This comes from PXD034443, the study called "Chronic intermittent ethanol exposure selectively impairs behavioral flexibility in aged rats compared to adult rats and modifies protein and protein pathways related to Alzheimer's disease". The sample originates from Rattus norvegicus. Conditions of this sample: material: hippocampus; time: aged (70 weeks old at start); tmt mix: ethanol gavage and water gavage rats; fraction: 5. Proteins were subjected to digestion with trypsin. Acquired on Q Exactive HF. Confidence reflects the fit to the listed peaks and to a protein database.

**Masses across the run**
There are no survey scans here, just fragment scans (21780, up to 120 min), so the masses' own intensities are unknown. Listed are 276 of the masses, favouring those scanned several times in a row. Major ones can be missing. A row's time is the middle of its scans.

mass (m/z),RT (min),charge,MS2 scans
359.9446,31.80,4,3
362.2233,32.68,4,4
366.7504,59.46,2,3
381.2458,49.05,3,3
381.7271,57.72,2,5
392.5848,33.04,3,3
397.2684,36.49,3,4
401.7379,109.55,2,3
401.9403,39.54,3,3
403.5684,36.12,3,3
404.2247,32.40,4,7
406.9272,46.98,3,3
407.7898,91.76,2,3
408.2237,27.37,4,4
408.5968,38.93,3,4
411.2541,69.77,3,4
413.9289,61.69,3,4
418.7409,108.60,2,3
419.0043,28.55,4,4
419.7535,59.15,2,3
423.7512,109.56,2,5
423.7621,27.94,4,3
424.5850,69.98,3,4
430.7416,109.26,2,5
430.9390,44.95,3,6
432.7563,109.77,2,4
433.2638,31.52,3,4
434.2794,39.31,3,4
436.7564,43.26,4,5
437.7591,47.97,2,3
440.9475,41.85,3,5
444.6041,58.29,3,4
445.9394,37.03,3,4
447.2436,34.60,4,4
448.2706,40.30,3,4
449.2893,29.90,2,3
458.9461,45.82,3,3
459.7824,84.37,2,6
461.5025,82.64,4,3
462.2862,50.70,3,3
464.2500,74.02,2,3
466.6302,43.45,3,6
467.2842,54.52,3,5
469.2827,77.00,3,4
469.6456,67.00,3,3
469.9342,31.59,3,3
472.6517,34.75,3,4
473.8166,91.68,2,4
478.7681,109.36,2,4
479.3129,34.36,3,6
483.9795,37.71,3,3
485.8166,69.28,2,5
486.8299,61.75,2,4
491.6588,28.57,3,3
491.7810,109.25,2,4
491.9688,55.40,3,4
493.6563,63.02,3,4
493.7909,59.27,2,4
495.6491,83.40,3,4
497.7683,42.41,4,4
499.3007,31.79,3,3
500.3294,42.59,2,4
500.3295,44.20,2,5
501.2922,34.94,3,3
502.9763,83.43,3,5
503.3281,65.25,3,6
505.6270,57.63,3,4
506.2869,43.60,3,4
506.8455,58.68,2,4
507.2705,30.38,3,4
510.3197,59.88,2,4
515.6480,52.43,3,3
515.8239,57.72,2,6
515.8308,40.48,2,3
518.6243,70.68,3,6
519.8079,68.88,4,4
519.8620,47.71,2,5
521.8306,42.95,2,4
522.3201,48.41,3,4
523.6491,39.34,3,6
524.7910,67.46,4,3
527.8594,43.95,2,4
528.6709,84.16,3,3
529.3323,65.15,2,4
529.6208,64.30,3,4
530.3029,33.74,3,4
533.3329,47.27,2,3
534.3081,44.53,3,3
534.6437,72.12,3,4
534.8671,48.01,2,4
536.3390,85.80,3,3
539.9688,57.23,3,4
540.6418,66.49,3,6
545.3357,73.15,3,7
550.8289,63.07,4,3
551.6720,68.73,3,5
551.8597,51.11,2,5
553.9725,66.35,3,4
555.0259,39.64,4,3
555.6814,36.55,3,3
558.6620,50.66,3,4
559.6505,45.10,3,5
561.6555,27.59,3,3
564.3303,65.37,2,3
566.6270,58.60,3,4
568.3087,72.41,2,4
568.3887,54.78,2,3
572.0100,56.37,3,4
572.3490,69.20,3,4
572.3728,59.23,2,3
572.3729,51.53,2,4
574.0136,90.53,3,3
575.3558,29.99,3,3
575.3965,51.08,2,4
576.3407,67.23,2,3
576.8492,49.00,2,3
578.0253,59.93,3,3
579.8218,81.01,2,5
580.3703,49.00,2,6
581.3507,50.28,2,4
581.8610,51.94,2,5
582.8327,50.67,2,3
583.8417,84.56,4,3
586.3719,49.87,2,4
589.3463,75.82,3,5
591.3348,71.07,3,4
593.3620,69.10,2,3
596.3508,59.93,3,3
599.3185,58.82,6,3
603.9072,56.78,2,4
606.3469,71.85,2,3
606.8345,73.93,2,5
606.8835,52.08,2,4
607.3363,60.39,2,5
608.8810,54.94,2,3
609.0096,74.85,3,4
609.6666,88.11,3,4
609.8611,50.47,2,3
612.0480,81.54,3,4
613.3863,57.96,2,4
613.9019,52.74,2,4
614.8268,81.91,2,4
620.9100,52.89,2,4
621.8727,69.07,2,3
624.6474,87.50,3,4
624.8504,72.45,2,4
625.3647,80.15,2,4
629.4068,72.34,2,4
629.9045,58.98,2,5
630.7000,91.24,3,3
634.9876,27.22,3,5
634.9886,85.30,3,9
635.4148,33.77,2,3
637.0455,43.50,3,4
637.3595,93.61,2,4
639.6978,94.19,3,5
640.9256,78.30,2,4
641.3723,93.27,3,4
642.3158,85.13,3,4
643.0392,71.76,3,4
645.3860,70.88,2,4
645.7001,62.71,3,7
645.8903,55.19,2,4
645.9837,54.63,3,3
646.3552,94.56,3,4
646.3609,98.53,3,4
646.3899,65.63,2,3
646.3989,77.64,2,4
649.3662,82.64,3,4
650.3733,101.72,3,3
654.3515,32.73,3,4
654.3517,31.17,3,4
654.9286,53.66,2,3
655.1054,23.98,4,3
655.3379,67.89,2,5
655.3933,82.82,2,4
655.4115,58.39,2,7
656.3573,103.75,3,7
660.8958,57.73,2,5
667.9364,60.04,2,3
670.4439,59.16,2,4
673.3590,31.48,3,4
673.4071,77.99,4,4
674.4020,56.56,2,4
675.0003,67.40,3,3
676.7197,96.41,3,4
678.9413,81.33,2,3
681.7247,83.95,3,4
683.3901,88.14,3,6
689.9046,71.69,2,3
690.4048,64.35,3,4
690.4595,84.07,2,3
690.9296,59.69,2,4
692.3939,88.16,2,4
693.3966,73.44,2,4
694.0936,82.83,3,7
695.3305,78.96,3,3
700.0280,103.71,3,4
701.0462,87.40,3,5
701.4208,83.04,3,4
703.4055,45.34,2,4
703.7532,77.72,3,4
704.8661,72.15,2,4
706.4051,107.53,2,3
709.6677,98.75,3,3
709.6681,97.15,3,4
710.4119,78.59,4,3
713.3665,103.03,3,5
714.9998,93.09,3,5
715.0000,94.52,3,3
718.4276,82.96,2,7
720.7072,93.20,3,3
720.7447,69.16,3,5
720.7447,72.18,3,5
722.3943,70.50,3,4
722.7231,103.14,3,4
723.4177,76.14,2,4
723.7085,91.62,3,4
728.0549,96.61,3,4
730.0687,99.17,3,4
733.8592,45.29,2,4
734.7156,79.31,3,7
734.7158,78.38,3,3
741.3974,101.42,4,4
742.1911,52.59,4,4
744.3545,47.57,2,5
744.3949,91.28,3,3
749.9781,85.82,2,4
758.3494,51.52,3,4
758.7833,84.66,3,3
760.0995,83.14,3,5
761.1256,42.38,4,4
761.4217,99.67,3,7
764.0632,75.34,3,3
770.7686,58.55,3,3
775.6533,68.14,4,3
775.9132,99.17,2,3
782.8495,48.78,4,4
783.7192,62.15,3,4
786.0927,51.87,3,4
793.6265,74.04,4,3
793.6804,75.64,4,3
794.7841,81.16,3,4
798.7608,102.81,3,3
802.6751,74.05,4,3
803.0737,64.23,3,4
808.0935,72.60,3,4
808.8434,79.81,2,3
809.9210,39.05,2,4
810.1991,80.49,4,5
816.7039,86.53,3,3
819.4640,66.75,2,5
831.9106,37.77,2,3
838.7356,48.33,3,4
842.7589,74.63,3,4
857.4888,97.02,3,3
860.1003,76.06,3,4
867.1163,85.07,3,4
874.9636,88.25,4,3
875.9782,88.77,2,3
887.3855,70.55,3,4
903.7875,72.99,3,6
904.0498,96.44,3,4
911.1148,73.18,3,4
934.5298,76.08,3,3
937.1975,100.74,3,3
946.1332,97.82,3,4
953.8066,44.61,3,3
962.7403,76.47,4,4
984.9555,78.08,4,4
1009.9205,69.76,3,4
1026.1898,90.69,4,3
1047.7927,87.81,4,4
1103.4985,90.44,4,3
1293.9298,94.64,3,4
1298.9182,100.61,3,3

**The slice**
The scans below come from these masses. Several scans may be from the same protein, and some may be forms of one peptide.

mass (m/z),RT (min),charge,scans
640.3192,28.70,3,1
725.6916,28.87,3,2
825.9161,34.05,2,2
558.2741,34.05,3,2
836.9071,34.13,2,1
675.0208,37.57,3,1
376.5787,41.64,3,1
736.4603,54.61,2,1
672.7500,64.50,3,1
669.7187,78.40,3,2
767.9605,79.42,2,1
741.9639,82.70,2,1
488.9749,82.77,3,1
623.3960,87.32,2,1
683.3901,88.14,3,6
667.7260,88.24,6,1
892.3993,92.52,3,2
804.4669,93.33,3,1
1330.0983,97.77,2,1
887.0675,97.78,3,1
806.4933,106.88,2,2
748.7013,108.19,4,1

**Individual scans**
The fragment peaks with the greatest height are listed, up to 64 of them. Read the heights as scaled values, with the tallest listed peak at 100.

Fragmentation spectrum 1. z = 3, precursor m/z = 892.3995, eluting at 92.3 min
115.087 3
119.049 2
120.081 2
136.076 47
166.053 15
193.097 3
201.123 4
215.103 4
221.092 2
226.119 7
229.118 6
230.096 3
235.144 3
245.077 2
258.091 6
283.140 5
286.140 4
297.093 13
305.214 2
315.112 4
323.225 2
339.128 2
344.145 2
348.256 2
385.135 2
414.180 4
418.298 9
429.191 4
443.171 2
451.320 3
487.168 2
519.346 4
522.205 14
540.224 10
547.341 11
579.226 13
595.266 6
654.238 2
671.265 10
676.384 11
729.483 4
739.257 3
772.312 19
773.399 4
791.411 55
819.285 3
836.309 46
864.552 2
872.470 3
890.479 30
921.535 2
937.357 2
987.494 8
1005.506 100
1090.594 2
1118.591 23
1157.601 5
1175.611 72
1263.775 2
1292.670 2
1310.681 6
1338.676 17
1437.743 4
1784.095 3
Sequences that fit:
- [+304.2071]-LEEDVDLGYVEDGTPC[+57.0215]GPQMM[+15.9949]	highly likely, 95%
Protein: ADAM metallopeptidase domain 22 (Adam22, A0A8I5Y6E8)
Marked peaks: 1005.506 = b6+ | 1175.611 = b8+ | 791.411 = b4+ | 136.076 = immonium Y | 836.309 = y7+ | 890.479 = b5+ | 1118.591 = b7+ | 772.312 = y7-CH4SO+ | 1338.676 = b9+ | 166.053 = y1+ | 522.205 = y4+ | 297.093 = y2+ | 579.226 = y5+ | 676.384 = b3+ | 547.341 = b2+ | 540.224 = int(PC[+57.0215]GPQ) | 671.265 = int(PC[+57.0215]GPQM) | 418.298 = b1+ | 987.494 = b6-H2O+ | 226.119 = int(PQ) | 1310.681 = a9+ | 258.091 = int(PC[+57.0215]) | 229.118 = int(DL) | 1157.601 = b8-H2O+ | 283.140 = int(GPQ) | 773.399 = b4-H2O+ | 315.112 = int(PC[+57.0215]G) | 1437.743 = b10+ | 519.346 = a2+ | 201.123 = int(DL-CO) | 286.140 = int(DLG) | 215.103 = int(DV) | 414.180 = int(GPQM) | 193.097 = int(GY-CO) | 872.470 = b5-H2O+ | 819.285 = y7-NH3+ | 739.257 = y6+ | 230.096 = int(PC[+57.0215]-CO) | 221.092 = int(GY) | 344.145 = int(EDV) | 245.077 = int(ED) | 937.357 = y8+ | 305.214 = intact tag | 1090.594 = a7+ | 443.171 = int(C[+57.0215]GPQ)

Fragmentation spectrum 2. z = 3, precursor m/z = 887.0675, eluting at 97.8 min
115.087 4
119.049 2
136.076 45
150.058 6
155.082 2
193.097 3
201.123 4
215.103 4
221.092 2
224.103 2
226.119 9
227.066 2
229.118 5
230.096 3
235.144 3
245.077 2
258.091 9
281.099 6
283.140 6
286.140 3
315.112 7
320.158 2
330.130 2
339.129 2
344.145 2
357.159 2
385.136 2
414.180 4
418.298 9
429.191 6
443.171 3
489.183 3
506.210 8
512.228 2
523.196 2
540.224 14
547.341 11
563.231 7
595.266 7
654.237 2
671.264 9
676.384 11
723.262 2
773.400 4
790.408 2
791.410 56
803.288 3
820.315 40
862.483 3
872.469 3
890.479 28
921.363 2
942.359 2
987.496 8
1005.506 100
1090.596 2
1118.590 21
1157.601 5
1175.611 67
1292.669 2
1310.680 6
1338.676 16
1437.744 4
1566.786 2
Compared with scan 1, the neutral mass is about 16.00 Da lighter. Shared peaks include scan 1's b3+, b4+, b5+, b6+, b7+, b8+, b9+ and b10+. Moved by the same mass: that scan's y1+ to 150.058, y2+ to 281.099, y4+ to 506.210, y5+ to 563.231, y6+ to 723.262.
Sequences that fit:
- [+304.2071]-LEEDVDLGYVEDGTPC[+57.0215]GPQMM	almost certain, 99%
Protein: ADAM metallopeptidase domain 22 (Adam22, A0A8I5Y6E8)
Marked peaks: 1005.506 = b6+ | 1175.611 = b8+ | 791.410 = b4+ | 136.076 = immonium Y | 820.315 = y7+ | 890.479 = b5+ | 1118.590 = b7+ | 1338.676 = b9+ | 540.224 = int(PC[+57.0215]GPQ) | 676.384 = b3+ | 547.341 = b2+ | 226.119 = int(PQ) | 418.298 = b1+ | 258.091 = int(PC[+57.0215]) | 671.264 = int(PC[+57.0215]GPQM) | 506.210 = y4+ | 987.496 = b6-H2O+ | 315.112 = int(PC[+57.0215]G) | 563.231 = y5+ | 283.140 = int(GPQ) | 1310.680 = a9+ | 281.099 = y2+ | 150.058 = y1+ | 229.118 = int(DL) | 1157.601 = b8-H2O+ | 773.400 = b4-H2O+ | 1437.744 = b10+ | 201.123 = int(DL-CO) | 215.103 = int(DV) | 414.180 = int(GPQM) | 193.097 = int(GY-CO) | 803.288 = y7-NH3+ | 286.140 = int(DLG) | 230.096 = int(PC[+57.0215]-CO) | 862.483 = a5+ | 489.183 = y4-NH3+ | 443.171 = int(C[+57.0215]GPQ) | 872.469 = b5-H2O+ | 330.130 = int(DVD) | 357.159 = int(PQM) | 221.092 = int(GY) | 921.363 = y8+ | 320.158 = int(GYV) | 245.077 = int(ED) | 723.262 = y6+ | 1090.596 = a7+ | 344.145 = int(EDV) | 227.066 = int(ED-H2O) | 1566.786 = b11+ | 155.082 = int(GP)

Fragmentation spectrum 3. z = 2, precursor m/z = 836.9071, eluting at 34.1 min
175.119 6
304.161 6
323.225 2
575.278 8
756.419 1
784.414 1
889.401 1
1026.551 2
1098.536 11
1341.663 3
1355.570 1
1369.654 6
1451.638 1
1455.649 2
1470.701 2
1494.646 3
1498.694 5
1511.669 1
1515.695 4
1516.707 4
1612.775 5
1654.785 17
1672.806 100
Sequences that fit:
- [+304.2071]-SLQEQADAAEER with a sodium ion in place of a proton (+21.982 Da); the site is not settled	about even, 40%
Protein: a variant or close relative of Tropomyosin alpha-3 chain (Tpm3, Q63610), if the peptide is right
Marked peaks: 1672.806 = p+ | 1098.536 = b7+ | 575.278 = y5+ | 1369.654 = b10+ | 304.161 = y2+ | 175.119 = y1+ | 1498.694 = b11+ | 1341.663 = a10+ | 1470.701 = a11+ | 784.414 = b4+ | 889.401 = y8+ | 756.419 = a4+

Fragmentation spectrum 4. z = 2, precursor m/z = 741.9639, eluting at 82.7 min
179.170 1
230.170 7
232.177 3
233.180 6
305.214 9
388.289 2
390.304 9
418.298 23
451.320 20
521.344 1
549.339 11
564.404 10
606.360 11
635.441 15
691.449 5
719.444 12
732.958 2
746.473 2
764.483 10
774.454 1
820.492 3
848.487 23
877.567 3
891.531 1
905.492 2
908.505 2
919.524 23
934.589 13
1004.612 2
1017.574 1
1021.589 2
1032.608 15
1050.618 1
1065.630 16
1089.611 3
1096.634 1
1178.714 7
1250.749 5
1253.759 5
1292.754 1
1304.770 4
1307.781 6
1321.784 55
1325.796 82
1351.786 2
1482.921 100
Sequences that fit:
- [+304.2071]-LMGLEALK[+304.2071]	almost certain, 99%
Protein: T-complex protein 1 subunit epsilon (Cct5, Q68FQ0)
Marked peaks: 1482.921 = p+ | 919.524 = b6+ | 848.487 = b5+ | 418.298 = b1+ | 451.320 = y1+ | 1065.630 = y7+ | 1032.608 = b7+ | 635.441 = y3+ | 934.589 = y6+ | 719.444 = b4+ | 549.339 = b2+ | 606.360 = b3+ | 764.483 = y4+ | 564.404 = y2+ | 305.214 = intact tag | 390.304 = a1+ | 691.449 = a4+ | 877.567 = y5+ | 820.492 = a5+ | 732.958 = p-H2O++ | 1004.612 = a7+ | 746.473 = y4-H2O+ | 891.531 = a6+ | 521.344 = a2+

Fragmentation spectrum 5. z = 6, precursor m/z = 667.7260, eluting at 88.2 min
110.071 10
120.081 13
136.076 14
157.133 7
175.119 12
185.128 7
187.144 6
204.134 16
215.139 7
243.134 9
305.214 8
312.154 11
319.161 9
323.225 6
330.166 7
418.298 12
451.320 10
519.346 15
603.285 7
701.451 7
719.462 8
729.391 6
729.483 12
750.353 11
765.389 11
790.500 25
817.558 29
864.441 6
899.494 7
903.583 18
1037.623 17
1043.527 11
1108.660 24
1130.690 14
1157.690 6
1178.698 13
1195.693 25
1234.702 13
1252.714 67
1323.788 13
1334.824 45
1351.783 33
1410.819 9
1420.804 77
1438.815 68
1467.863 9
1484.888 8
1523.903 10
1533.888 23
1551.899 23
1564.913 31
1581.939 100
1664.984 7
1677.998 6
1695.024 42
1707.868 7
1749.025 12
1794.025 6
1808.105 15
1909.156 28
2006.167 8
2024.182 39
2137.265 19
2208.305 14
Sequences that fit:
- [+304.2071]-K[+304.2071]EGNASGVSLLEALDTILPPTRPTDK[+304.2071]PLR	almost certain, 99%
Protein: Elongation factor 1-alpha 2 (Eef1a2, P62632)
Marked peaks: 1581.939 = y11+ | 1420.804 = b9-H2O+ | 1438.815 = b9+ | 1252.714 = b7+ | 1695.024 = y12+ | 2024.182 = y15+ | 1351.783 = b8+ | 1564.913 = y11-NH3+ | 817.558 = y4+ | 1909.156 = y14+ | 1195.693 = b6+ | 1108.660 = b5+ | 1551.899 = b10+ | 1533.888 = b10-H2O+ | 2137.265 = y16+ | 1037.623 = b4+ | 1808.105 = y13+ | 1130.690 = y7+ | 2208.305 = y17+ | 1323.788 = a8+ | 1234.702 = b7-H2O+ | 175.119 = y1+ | 312.154 = int(LDT-H2O) | 1523.903 = a10+ | 1410.819 = a9+ | 1467.863 = y10-NH3+ | 243.134 = int(LE) | 1484.888 = y10+ | 2006.167 = y15-H2O+ | 305.214 = intact tag | 157.133 = int(AL-CO) | 215.139 = int(TI) | 330.166 = int(LDT) | 185.128 = int(AL) | 1664.984 = b11+ | 1677.998 = y12-NH3+ | 187.144 = int(TI-CO) | 1794.025 = b12+

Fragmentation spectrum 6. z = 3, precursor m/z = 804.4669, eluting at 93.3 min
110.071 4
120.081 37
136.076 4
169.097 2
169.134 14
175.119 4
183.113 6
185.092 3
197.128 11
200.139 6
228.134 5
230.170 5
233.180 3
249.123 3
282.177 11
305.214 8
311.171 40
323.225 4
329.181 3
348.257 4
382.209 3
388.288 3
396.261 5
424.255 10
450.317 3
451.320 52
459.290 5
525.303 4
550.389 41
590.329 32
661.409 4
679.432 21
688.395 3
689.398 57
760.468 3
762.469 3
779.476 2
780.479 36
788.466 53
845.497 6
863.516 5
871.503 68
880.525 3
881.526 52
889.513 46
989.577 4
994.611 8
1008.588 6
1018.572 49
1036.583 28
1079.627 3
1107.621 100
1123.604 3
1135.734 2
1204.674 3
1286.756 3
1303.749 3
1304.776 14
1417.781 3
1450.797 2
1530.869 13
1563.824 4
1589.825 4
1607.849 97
Sequences that fit:
- [+304.2071]-PGMVVTFAPVNITTEVK[+304.2071]	almost certain, 99%
Protein: Elongation factor 1-alpha 2 (Eef1a2, P62632)
Marked peaks: 1107.621 = b8+ | 871.503 = b6-H2O+ | 689.398 = b4+ | 788.466 = b5+ | 881.526 = y5+ | 451.320 = y1+ | 1018.572 = b7-H2O+ | 889.513 = b6+ | 550.389 = y2+ | 311.171 = int(PVN) | 120.081 = immonium F | 780.479 = y4+ | 590.329 = b3+ | 1036.583 = b7+ | 679.432 = y3+ | 1304.776 = y9+ | 169.134 = int(PV-CO) | 1530.869 = b12+ | 197.128 = int(PV) | 424.255 = int(PVNI) | 994.611 = y6+ | 305.214 = intact tag | 200.139 = int(NI-CO) | 1008.588 = a7+ | 459.290 = b2+ | 228.134 = int(NI) | 863.516 = y5-H2O+ | 525.303 = int(PVNIT) | 1417.781 = b11+ | 382.209 = int(APVN) | 1079.627 = a8+ | 249.123 = int(TF) | 760.468 = a5+ | 1204.674 = b9+ | 1303.749 = b10+ | 329.181 = int(NIT) | 762.469 = y4-H2O+ | 1286.756 = y9-H2O+ | 169.097 = int(AP)

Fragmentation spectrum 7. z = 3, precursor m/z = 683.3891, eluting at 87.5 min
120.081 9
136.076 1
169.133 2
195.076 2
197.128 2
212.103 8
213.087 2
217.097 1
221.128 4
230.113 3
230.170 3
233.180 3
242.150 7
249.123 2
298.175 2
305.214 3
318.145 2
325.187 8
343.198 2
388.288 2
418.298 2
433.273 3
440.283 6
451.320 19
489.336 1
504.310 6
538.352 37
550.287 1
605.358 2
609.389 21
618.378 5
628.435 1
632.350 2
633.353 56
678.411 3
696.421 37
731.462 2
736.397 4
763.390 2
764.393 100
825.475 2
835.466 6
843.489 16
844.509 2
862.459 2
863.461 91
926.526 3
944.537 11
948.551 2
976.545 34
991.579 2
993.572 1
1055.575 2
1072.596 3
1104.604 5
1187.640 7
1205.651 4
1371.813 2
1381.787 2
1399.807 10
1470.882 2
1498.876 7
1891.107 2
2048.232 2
Sequences that fit:
- [+304.2071]-GAAEMVLQTFSASK[+304.2071]	highly likely, 90%
Protein: Ryanodine receptor 2 (Ryr2, B0LPN4)
Marked peaks: 764.393 = b5+ | 863.461 = b6+ | 633.353 = b4+ | 696.421 = y4+ | 538.352 = y2+ | 976.545 = b7+ | 609.389 = y3+ | 451.320 = y1+ | 843.489 = y5+ | 944.537 = y6+ | 120.081 = immonium F | 212.103 = int(QT-H2O) | 325.187 = int(LQT-H2O) | 1187.640 = b9-H2O+ | 242.150 = int(LQ) | 504.310 = b3+ | 835.466 = a6+ | 1104.604 = b8+ | 736.397 = a5+ | 221.128 = int(TF-CO) | 1205.651 = b9+ | 305.214 = intact tag | 433.273 = b2+ | 678.411 = y4-H2O+ | 230.113 = int(QT) | 926.526 = y6-H2O+ | 1072.596 = y7+ | 343.198 = int(LQT) | 1055.575 = y7-NH3+ | 825.475 = y5-H2O+ | 948.551 = a7+ | 605.358 = a4+ | 249.123 = int(TF)

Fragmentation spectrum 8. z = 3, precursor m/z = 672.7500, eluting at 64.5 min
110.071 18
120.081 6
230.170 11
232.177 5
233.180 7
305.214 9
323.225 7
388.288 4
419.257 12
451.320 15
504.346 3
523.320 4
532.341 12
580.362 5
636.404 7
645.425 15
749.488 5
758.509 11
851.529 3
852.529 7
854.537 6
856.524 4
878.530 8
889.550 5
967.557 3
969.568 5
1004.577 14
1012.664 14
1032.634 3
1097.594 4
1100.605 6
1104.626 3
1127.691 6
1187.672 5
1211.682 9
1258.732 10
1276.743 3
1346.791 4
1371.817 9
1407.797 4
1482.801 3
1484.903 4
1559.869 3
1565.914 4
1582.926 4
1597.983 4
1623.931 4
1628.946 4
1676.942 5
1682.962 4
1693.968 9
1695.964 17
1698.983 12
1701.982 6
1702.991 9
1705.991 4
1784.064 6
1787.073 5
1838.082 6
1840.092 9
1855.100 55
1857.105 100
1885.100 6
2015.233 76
Sequences that fit:
- [+304.2071]-NLLLMDK[+304.2071]EK[+304.2071]	almost certain, 99%
Protein: Ryanodine receptor 2 (Ryr2, B0LPN4)
Marked peaks: 451.320 = y1+ | 645.425 = b3+ | 1012.664 = y3+ | 1004.577 = b6+ | 532.341 = b2+ | 419.257 = b1+ | 758.509 = b4+ | 1258.732 = y5+ | 305.214 = intact tag | 1371.817 = y6+ | 1127.691 = y4+ | 580.362 = y2+ | 889.550 = b5+ | 1565.914 = b8+ | 1484.903 = y7+ | 1597.983 = y8+ | 504.346 = a2+

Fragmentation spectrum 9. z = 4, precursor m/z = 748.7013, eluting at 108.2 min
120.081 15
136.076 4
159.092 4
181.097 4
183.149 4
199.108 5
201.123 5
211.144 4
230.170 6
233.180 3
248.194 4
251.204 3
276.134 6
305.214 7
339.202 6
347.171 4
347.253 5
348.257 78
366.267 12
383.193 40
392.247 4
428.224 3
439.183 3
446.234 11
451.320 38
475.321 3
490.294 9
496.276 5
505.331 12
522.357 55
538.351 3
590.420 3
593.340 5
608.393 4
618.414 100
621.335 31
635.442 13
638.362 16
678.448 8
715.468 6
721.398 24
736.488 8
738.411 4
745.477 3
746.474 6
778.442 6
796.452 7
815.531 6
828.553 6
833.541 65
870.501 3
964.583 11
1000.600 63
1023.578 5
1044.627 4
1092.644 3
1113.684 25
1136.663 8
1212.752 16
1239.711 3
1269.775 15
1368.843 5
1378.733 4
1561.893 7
Sequences that fit:
- [+304.2071]-SLIPLGDLVGVISIAFQMPTIAK[+304.2071]	almost certain, 99%
Protein: Ryanodine receptor 2 (Ryr2, B0LPN4)
Marked peaks: 618.414 = b3+ | 833.541 = y5+ | 1000.600 = b7+ | 522.357 = y2+ | 383.193 = int(PLGD) | 451.320 = y1+ | 1113.684 = b8+ | 1212.752 = b9+ | 1269.775 = b10+ | 120.081 = immonium F | 635.442 = y3+ | 505.331 = b2+ | 964.583 = y6+ | 736.488 = y4+ | 305.214 = intact tag | 828.553 = b5+ | 276.134 = int(FQ) | 815.531 = y5-H2O+ | 715.468 = b4+ | 1368.843 = b11+ | 201.123 = int(IS) | 199.108 = int(PT) | 496.276 = int(PLGDL) | 392.247 = b1+ | 183.149 = int(IP-CO) | 347.171 = int(AFQ) | 211.144 = int(IP) | 181.097 = int(PT-H2O) | 1092.644 = y7+ | 590.420 = a3+ | 1239.711 = y8+

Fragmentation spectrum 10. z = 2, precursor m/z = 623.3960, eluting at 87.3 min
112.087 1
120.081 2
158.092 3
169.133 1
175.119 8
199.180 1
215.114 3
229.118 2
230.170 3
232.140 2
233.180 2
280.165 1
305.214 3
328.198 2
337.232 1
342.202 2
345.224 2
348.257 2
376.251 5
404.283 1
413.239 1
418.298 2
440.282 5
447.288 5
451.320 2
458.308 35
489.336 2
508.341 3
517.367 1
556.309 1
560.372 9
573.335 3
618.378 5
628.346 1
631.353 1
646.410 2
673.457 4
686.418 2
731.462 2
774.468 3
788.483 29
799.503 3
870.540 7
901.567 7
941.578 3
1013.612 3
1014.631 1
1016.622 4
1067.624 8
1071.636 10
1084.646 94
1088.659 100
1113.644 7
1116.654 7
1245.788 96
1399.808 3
Sequences that fit:
- [+304.2071]-AALIDLLGR	almost certain, 99%
Protein: Ryanodine receptor 2 (Ryr2, B0LPN4) (or a close relative)
Marked peaks: 1245.788 = p+ | 458.308 = y4+ | 788.483 = b5+ | 560.372 = b3+ | 175.119 = y1+ | 901.567 = b6+ | 870.540 = y8+ | 376.251 = b1+ | 447.288 = b2+ | 673.457 = b4+ | 215.114 = y2-NH3+ | 799.503 = y7+ | 305.214 = intact tag | 158.092 = y1-NH3+ | 573.335 = y5+ | 328.198 = y3-NH3+ | 686.418 = y6+ | 232.140 = y2+ | 348.257 = a1+ | 345.224 = y3+ | 342.202 = int(LID) | 556.309 = y5-NH3+ | 112.087 = immonium R-NH3 | 413.239 = int(ALID)

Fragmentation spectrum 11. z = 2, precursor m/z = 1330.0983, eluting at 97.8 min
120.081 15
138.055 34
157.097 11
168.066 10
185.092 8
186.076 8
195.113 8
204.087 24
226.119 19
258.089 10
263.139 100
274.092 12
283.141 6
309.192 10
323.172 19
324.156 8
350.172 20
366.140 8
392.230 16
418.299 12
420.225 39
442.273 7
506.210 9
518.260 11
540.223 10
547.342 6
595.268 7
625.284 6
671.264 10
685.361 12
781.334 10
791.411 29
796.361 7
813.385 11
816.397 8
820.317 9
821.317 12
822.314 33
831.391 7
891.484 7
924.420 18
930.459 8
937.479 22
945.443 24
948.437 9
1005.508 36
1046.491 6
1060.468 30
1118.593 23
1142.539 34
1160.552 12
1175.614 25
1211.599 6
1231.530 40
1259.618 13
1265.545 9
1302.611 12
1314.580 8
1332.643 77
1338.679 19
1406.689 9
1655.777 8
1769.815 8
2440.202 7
Same neutral mass as scan 2, at another charge and at about the same time. The peaks in common include scan 2's b2+, b4+, b6+, b7+, b8+, b9+, y4+ and y7+.
Sequences that fit:
- [+304.2071]-LEEDVDLGYVEDGTPC[+57.0215]GPQMM	highly likely, 90%
Protein: ADAM metallopeptidase domain 22 (Adam22, A0A8I5Y6E8)
Marked peaks: 1005.508 = b6+ | 791.411 = b4+ | 1175.614 = b8+ | 1118.593 = b7+ | 1338.679 = b9+ | 418.299 = b1+ | 820.317 = y7+ | 506.210 = y4+ | 547.342 = b2+

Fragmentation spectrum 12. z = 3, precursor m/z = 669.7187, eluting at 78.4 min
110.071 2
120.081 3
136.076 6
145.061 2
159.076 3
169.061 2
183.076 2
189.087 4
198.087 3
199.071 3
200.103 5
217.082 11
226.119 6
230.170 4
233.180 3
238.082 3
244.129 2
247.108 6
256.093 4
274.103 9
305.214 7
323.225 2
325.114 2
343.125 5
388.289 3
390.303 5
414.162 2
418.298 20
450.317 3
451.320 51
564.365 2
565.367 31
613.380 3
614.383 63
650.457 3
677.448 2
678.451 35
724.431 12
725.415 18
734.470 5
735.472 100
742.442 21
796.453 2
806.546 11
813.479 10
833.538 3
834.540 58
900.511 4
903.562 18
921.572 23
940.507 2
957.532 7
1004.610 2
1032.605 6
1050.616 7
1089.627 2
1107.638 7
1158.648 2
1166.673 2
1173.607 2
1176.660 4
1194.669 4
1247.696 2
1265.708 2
Sequences that fit:
- [+304.2071]-IFLGVSEGSAQYK[+304.2071]	almost certain, 99%
Protein: Ryanodine receptor 2 (Ryr2, B0LPN4)
Marked peaks: 735.472 = b4+ | 614.383 = y2+ | 834.540 = b5+ | 451.320 = y1+ | 678.451 = b3+ | 565.367 = b2+ | 921.572 = b6+ | 742.442 = y3+ | 418.298 = b1+ | 903.562 = b6-H2O+ | 725.415 = y3-NH3+ | 724.431 = y3-H2O+ | 217.082 = int(SE) | 806.546 = a5+ | 813.479 = y4+ | 274.103 = int(SEG) | 305.214 = intact tag | 1050.616 = b7+ | 1107.638 = b8+ | 957.532 = y6+ | 1032.605 = b7-H2O+ | 226.119 = int(GVS-H2O) | 136.076 = immonium Y | 200.103 = int(AQ) | 390.303 = a1+ | 1176.660 = b9-H2O+ | 1194.669 = b9+ | 900.511 = y5+ | 189.087 = int(SE-CO) | 256.093 = int(SEG-H2O) | 159.076 = int(SA) | 199.071 = int(SE-H2O) | 650.457 = a3+ | 120.081 = immonium F | 1089.627 = b8-H2O+ | 1173.607 = y8+ | 796.453 = y4-NH3+ | 1247.696 = b10-H2O+ | 1265.708 = b10+ | 1166.673 = a9+ | 940.507 = y6-NH3+ | 244.129 = int(GVS) | 145.061 = int(GS)

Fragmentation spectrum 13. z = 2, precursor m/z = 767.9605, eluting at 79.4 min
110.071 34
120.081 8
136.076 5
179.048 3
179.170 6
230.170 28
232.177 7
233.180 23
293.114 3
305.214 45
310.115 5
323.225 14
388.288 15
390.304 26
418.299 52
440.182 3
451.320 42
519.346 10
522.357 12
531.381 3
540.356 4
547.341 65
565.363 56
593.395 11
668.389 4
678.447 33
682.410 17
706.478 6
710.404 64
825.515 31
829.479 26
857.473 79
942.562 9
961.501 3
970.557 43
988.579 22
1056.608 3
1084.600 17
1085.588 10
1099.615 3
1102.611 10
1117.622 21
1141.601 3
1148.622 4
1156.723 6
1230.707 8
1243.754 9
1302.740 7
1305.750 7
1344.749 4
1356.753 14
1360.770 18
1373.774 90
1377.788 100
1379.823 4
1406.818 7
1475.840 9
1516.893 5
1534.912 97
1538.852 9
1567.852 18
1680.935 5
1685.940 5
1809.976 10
Sequences that fit:
- [+304.2071]-LEYFINK[+304.2071]	almost certain, 99%
Protein: Ryanodine receptor 2 (Ryr2, B0LPN4)
Marked peaks: 1534.912 = p+ | 857.473 = b4+ | 547.341 = b2+ | 710.404 = b3+ | 565.363 = y2+ | 418.299 = b1+ | 305.214 = intact tag | 970.557 = b5+ | 451.320 = y1+ | 678.447 = y3+ | 825.515 = y4+ | 829.479 = a4+ | 390.304 = a1+ | 988.579 = y5+ | 1117.622 = y6+ | 1084.600 = b6+ | 682.410 = a3+ | 519.346 = a2+ | 942.562 = a5+ | 120.081 = immonium F | 136.076 = immonium Y | 293.114 = int(EY) | 1056.608 = a6+ | 1099.615 = y6-H2O+ | 440.182 = int(EYF)

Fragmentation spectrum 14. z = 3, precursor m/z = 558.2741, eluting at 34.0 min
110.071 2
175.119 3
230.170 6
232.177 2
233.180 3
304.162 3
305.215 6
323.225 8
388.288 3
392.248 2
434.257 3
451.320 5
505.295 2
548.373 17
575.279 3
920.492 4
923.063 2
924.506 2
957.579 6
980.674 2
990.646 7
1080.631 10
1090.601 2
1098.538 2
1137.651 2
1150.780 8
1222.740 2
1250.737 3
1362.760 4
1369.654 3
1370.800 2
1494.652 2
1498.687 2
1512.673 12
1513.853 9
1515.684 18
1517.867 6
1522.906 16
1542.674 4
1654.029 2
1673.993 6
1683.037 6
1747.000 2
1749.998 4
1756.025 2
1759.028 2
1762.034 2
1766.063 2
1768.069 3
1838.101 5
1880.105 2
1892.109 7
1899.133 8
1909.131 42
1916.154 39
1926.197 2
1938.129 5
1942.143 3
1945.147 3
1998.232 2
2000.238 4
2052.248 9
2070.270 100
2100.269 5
Sequences that fit: unknown

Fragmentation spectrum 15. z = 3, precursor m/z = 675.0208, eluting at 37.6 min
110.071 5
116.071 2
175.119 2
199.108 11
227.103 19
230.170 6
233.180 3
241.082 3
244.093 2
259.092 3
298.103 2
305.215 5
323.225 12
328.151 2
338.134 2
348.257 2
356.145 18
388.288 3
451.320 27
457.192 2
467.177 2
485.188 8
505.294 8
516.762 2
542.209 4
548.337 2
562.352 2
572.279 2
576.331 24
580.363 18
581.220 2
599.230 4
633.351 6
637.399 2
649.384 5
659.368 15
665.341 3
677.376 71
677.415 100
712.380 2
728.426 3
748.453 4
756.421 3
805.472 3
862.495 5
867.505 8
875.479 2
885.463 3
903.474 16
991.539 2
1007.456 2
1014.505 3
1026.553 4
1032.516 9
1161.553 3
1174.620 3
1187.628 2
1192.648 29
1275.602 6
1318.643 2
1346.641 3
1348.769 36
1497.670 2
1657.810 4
Sequences that fit:
- [+304.2071]-EAATPEEEGGAPEK[+304.2071]	almost certain, 99%
Protein: Ryanodine receptor 2 (Ryr2, B0LPN4)
Marked peaks: 677.415 = y3+ | 677.376 = b4+ | 451.320 = y1+ | 576.331 = b3+ | 227.103 = int(PE) | 580.363 = y2+ | 356.145 = int(PEE) | 903.474 = b6+ | 659.368 = b4-H2O+ | 199.108 = int(TP) | 1032.516 = b7+ | 505.294 = b2+ | 485.188 = int(PEEE) | 1275.602 = b10+ | 862.495 = y6+ | 649.384 = a4+ | 305.215 = intact tag | 542.209 = int(PEEEG) | 599.230 = int(PEEEGG) | 748.453 = y4+ | 259.092 = int(EE) | 756.421 = b5-H2O+ | 1014.505 = b7-H2O+ | 885.463 = b6-H2O+ | 805.472 = y5+ | 241.082 = int(EE-H2O) | 1346.641 = b11+ | 1161.553 = b8+ | 457.192 = int(TPEE) | 328.151 = int(TPE) | 875.479 = a6+ | 1318.643 = a11+ | 991.539 = y7+ | 548.337 = a3+ | 244.093 = int(EGG) | 338.134 = int(PEE-H2O) | 562.352 = y2-H2O+

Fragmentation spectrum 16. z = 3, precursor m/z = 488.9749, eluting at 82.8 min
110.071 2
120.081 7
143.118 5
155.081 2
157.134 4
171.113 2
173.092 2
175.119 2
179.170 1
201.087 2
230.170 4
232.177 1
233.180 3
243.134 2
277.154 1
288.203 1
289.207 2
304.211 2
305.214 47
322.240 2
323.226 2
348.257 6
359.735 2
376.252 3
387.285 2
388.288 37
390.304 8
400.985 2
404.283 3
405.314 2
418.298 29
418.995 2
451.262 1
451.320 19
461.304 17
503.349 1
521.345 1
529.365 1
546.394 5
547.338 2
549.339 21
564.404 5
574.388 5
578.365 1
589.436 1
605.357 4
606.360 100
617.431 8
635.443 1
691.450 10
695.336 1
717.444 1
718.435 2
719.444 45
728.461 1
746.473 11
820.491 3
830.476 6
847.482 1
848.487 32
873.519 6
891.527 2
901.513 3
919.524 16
Sequences that fit: no confident match

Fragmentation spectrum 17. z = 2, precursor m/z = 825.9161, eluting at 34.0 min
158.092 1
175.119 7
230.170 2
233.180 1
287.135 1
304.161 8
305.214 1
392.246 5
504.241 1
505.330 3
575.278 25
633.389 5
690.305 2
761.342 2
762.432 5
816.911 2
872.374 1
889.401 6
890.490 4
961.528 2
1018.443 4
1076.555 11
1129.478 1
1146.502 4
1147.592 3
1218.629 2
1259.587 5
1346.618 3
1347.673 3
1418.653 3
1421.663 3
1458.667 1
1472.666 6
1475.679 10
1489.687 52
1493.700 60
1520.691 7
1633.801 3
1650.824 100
Sequences that fit:
- [+304.2071]-SLQEQADAAEER	almost certain, 99%
Protein: a variant or close relative of Tropomyosin alpha-3 chain (Tpm3, Q63610)
Marked peaks: 1650.824 = p+ | 575.278 = y5+ | 1076.555 = b7+ | 304.161 = y2+ | 175.119 = y1+ | 889.401 = y8+ | 633.389 = b3+ | 1259.587 = y11+ | 392.246 = b1+ | 762.432 = b4+ | 890.490 = b5+ | 1146.502 = y10+ | 1018.443 = y9+ | 505.330 = b2+ | 1147.592 = b8+ | 1347.673 = b10+ | 816.911 = p-H2O++ | 761.342 = y7+ | 690.305 = y6+ | 961.528 = b6+ | 1218.629 = b9+ | 305.214 = intact tag | 1129.478 = y10-NH3+ | 287.135 = y2-NH3+ | 158.092 = y1-NH3+ | 504.241 = y4+ | 872.374 = y8-NH3+

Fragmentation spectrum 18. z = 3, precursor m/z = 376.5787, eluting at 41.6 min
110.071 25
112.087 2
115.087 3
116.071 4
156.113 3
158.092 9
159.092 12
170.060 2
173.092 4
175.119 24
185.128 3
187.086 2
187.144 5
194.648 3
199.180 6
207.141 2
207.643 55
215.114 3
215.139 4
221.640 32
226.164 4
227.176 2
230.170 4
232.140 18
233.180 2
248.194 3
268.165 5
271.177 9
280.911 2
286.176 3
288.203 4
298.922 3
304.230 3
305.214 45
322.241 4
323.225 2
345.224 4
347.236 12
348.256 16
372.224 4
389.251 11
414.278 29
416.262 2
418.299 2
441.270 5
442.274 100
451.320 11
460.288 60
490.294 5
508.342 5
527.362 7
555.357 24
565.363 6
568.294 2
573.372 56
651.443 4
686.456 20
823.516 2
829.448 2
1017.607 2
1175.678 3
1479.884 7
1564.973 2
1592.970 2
Sequences that fit:
- [+304.2071]-HLLATLR	almost certain, 99%
Protein: Ribosomal RNA-processing protein 8 (Rrp8, Q5U4F0)
Marked peaks: 442.274 = b1+ | 460.288 = y4+ | 573.372 = y5+ | 305.214 = intact tag | 221.640 = b1++ | 414.278 = a1+ | 110.071 = immonium H | 175.119 = y1+ | 555.357 = b2+ | 686.456 = y6+ | 389.251 = y3+ | 271.177 = y2-NH3+ | 158.092 = y1-NH3+ | 527.362 = a2+ | 199.180 = int(LL-CO) | 187.144 = int(TL-CO) | 268.165 = int(LAT-H2O) | 215.139 = int(TL) | 372.224 = y3-NH3+ | 288.203 = y2+ | 173.092 = int(AT) | 286.176 = int(LAT) | 185.128 = int(LA) | 112.087 = immonium R-NH3 | 227.176 = int(LL)

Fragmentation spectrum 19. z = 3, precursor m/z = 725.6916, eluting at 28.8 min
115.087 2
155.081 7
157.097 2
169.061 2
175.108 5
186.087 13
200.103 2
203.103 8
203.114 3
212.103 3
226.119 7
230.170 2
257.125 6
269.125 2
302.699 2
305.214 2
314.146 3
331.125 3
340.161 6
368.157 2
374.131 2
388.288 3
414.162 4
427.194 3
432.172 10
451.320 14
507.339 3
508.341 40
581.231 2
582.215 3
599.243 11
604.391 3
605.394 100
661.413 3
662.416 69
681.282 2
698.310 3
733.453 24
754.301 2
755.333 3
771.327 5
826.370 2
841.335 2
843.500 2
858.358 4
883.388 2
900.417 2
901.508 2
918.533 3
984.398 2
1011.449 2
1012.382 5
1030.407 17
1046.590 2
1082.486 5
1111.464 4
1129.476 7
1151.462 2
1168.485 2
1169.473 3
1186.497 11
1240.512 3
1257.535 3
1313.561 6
Sequences that fit:
- TTGGDPQNSGDVGAGQAGPGK[+304.2071]	almost certain, 99%
Protein: CRACD like (Cracdl, A0A8I6AQQ3)
Marked peaks: 605.394 = y3+ | 662.416 = y4+ | 508.341 = y2+ | 733.453 = y5+ | 1030.407 = b11+ | 451.320 = y1+ | 186.087 = int(GQ) | 599.243 = int(PQNSGD) | 1186.497 = b13+ | 432.172 = b5+ | 203.103 = b2+ | 1129.476 = b12+ | 226.119 = int(PQ) | 155.081 = int(GP) | 340.161 = int(PQN) | 257.125 = int(AGQ) | 175.108 = a2+ | 771.327 = b8+ | 858.358 = b9+ | 414.162 = b5-H2O+ | 1111.464 = b12-H2O+ | 1257.535 = b14+ | 314.146 = int(GAGQ) | 1169.473 = b13-NH3+ | 212.103 = int(GPG) | 1240.512 = b14-NH3+ | 331.125 = int(TGGD) | 918.533 = y7+ | 427.194 = int(PQNS) | 157.097 = int(VG) | 1168.485 = b13-H2O+ | 901.508 = y7-NH3+ | 305.214 = intact tag | 754.301 = b8-NH3+ | 374.131 = int(NSGD) | 1046.590 = y9+ | 841.335 = b9-NH3+ | 200.103 = int(QA)

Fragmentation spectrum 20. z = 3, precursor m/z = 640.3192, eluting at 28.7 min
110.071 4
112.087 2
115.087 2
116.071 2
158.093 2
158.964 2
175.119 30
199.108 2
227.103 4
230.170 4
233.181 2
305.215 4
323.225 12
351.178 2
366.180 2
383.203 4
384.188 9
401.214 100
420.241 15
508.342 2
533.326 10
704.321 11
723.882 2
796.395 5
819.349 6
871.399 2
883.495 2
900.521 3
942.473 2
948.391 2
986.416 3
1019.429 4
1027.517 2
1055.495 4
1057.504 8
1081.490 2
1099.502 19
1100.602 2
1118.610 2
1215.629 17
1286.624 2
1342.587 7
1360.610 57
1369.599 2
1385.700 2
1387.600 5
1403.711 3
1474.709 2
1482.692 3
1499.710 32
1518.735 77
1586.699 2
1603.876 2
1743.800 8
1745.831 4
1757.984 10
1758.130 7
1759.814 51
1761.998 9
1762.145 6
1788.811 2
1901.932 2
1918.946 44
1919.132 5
Sequences that fit:
- [+304.2071]-DLPNRAEDTSDPER	almost certain, 99%
Protein: Ryanodine receptor 2 (Ryr2, B0LPN4)
Marked peaks: 401.214 = y3+ | 1518.735 = b11+ | 1918.946 = p+ | 1499.710 = y13+ | 175.119 = y1+ | 1215.629 = b8+ | 420.241 = b1+ | 704.321 = y6+ | 533.326 = b2+ | 384.188 = y3-NH3+ | 819.349 = y7+ | 1019.429 = y9+ | 305.215 = intact tag | 383.203 = y3-H2O+ | 227.103 = int(PE) | 1482.692 = y13-NH3+ | 1403.711 = b10+ | 900.521 = b5+ | 948.391 = y8+ | 158.093 = y1-NH3+ | 1369.599 = y12-NH3+ | 112.087 = immonium R-NH3 | 883.495 = b5-NH3+ | 1385.700 = b10-H2O+ | 1100.602 = b7+ | 199.108 = int(PE-CO)

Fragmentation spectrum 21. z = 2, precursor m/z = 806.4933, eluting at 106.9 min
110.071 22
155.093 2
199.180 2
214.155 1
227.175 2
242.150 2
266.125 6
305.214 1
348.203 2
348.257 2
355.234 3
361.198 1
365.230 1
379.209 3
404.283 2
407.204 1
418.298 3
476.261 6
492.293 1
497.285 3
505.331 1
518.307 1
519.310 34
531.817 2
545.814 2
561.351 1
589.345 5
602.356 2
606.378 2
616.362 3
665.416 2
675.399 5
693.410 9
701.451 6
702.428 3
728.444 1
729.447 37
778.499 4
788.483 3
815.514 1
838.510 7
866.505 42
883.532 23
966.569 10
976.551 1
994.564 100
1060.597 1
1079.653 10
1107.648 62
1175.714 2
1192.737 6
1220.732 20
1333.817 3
Sequences that fit:
- [+304.2071]-VDPLHQLILLF	almost certain, 99%
Protein: Ryanodine receptor 2 (Ryr2, B0LPN4)
Marked peaks: 994.564 = b6+ | 1107.648 = b7+ | 866.505 = b5+ | 729.447 = b4+ | 519.310 = b2+ | 883.532 = y7+ | 110.071 = immonium H | 1220.732 = b8+ | 1079.653 = a7+ | 966.569 = a6+ | 838.510 = a5+ | 701.451 = a4+ | 1192.737 = a8+ | 476.261 = int(PLHQ) | 266.125 = int(HQ) | 589.345 = int(PLHQL) | 702.428 = int(PLHQLI) | 1333.817 = b9+ | 616.362 = b3+ | 355.234 = int(QLI) | 379.209 = int(LHQ) | 227.175 = int(LI) | 242.150 = int(QL) | 404.283 = b1+ | 348.203 = int(PLH) | 545.814 = b7-NH3++ | 602.356 = b8-NH3++ | 199.180 = int(LI-CO) | 976.551 = b6-H2O+ | 492.293 = int(LHQL) | 214.155 = int(QL-CO) | 305.214 = intact tag

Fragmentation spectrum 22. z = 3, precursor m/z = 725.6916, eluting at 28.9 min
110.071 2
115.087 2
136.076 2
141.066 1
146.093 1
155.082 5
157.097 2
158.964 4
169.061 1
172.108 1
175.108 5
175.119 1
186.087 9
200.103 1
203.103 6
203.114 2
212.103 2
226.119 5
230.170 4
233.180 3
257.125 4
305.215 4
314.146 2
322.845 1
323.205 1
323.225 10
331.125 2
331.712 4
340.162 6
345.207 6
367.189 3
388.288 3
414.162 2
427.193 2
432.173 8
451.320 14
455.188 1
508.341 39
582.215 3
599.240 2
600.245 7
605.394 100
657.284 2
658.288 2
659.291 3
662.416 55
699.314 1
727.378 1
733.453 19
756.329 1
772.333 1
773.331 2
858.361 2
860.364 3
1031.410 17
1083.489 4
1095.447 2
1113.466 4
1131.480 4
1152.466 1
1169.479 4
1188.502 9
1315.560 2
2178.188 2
The same precursor as scan 19 and at about the same time. The peaks in common include that scan's b2+, b5+, b9+, y1+, y2+, y3+, y4+ and y5+.
Sequences that fit:
- TTGGDPQNSGDVGAGQAGPGK[+304.2071]	highly likely, 90%
Protein: CRACD like (Cracdl, A0A8I6AQQ3)
Marked peaks: 605.394 = y3+ | 662.416 = y4+ | 508.341 = y2+ | 733.453 = y5+ | 451.320 = y1+ | 186.087 = int(GQ) | 432.173 = b5+ | 340.162 = int(PQN) | 203.103 = b2+ | 155.082 = int(GP) | 226.119 = int(PQ) | 175.108 = a2+ | 257.125 = int(AGQ) | 331.712 = y4++ | 305.215 = intact tag | 1169.479 = b13-NH3+ | 331.125 = int(TGGD) | 858.361 = b9+ | 414.162 = b5-H2O+ | 212.103 = int(GPG) | 314.146 = int(GAGQ) | 427.193 = int(PQNS) | 599.240 = int(PQNSGD) | 157.097 = int(VG) | 657.284 = b7+ | 200.103 = int(QA) | 455.188 = int(DPQN) | 172.108 = int(QA-CO)

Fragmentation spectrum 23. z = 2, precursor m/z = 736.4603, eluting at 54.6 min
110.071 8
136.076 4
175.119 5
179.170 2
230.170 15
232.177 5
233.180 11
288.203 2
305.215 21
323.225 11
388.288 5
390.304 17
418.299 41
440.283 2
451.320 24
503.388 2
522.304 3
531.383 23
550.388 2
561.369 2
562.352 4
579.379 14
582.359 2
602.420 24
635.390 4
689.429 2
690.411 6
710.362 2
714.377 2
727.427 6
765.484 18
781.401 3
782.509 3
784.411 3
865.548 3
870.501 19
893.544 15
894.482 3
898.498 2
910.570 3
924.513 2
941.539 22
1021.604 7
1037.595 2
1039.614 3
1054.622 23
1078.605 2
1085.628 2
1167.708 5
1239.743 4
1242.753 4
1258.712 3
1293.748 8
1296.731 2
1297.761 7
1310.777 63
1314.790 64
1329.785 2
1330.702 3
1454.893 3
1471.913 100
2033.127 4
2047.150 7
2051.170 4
Sequences that fit:
- [+304.2071]-IIAYQQK[+304.2071]	almost certain, 99%
Protein: Ryanodine receptor 2 (Ryr2, B0LPN4)
Marked peaks: 1471.913 = p+ | 418.299 = b1+ | 602.420 = b3+ | 451.320 = y1+ | 1054.622 = y6+ | 531.383 = b2+ | 941.539 = y5+ | 305.215 = intact tag | 870.501 = y4+ | 765.484 = b4+ | 390.304 = a1+ | 893.544 = b5+ | 579.379 = y2+ | 1021.604 = b6+ | 690.411 = y3-NH3+ | 562.352 = y2-NH3+ | 136.076 = immonium Y | 865.548 = a5+ | 924.513 = y5-NH3+ | 503.388 = a2+ | 689.429 = y3-H2O+ | 561.369 = y2-H2O+ | 1037.595 = y6-NH3+

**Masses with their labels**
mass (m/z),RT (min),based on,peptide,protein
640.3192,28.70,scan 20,[+304.2071]-DLPNRAEDTSDPER,Ryr2
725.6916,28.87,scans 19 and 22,TTGGDPQNSGDVGAGQAGPGK[+304.2071],Cracdl
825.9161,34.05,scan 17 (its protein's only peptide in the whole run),[+304.2071]-SLQEQADAAEER,a variant or close relative of Tpm3 (rests on one peptide)
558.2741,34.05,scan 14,unlabelled,-
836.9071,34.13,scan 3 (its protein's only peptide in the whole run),[+304.2071]-SLQEQADAAEER + a sodium ion in place of a proton (+21.982 Da) (site open) (only a guess),"a variant or close relative of Tpm3, if the peptide is right (rests on one peptide)"
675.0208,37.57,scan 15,[+304.2071]-EAATPEEEGGAPEK[+304.2071],Ryr2
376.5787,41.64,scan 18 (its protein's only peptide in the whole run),[+304.2071]-HLLATLR,Rrp8 (rests on one peptide)
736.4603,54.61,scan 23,[+304.2071]-IIAYQQK[+304.2071],Ryr2
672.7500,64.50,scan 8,[+304.2071]-NLLLMDK[+304.2071]EK[+304.2071],Ryr2
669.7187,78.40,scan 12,[+304.2071]-IFLGVSEGSAQYK[+304.2071],Ryr2
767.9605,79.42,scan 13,[+304.2071]-LEYFINK[+304.2071],Ryr2
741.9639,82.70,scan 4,[+304.2071]-LMGLEALK[+304.2071],Cct5
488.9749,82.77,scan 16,unlabelled,-
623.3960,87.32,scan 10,[+304.2071]-AALIDLLGR,Ryr2 (or a close relative)
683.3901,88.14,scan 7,[+304.2071]-GAAEMVLQTFSASK[+304.2071],Ryr2
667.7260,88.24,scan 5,[+304.2071]-K[+304.2071]EGNASGVSLLEALDTILPPTRPTDK[+304.2071]PLR,Eef1a2
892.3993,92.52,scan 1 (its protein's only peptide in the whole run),[+304.2071]-LEEDVDLGYVEDGTPC[+57.0215]GPQMM[+15.9949],Adam22 (rests on one peptide)
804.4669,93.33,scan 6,[+304.2071]-PGMVVTFAPVNITTEVK[+304.2071],Eef1a2
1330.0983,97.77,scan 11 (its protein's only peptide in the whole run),[+304.2071]-LEEDVDLGYVEDGTPC[+57.0215]GPQMM,Adam22 (rests on one peptide)
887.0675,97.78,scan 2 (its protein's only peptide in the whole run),[+304.2071]-LEEDVDLGYVEDGTPC[+57.0215]GPQMM,Adam22 (rests on one peptide)
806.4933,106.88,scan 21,[+304.2071]-VDPLHQLILLF,Ryr2
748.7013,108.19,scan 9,[+304.2071]-SLIPLGDLVGVISIAFQMPTIAK[+304.2071],Ryr2

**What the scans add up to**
- Scans 5 and 6: 2 peptides of Elongation factor 1-alpha 2 (Eef1a2, P62632). These scans cover residues 219-247 and 274-290 of its 463 residues.
- Scans 7, 8, 9, 10, 12, 13, 15, 20, 21 and 23: 10 peptides of Ryanodine receptor 2 (Ryr2, B0LPN4). These scans cover residues 306-314, 652-664, 1847-1860, 2385-2393, 2417-2439, 2709-2715, 3525-3538, 3641-3651, 3723-3736 and 4471-4477 of its 4955 residues. 1 of the peptides could also come from a close relative.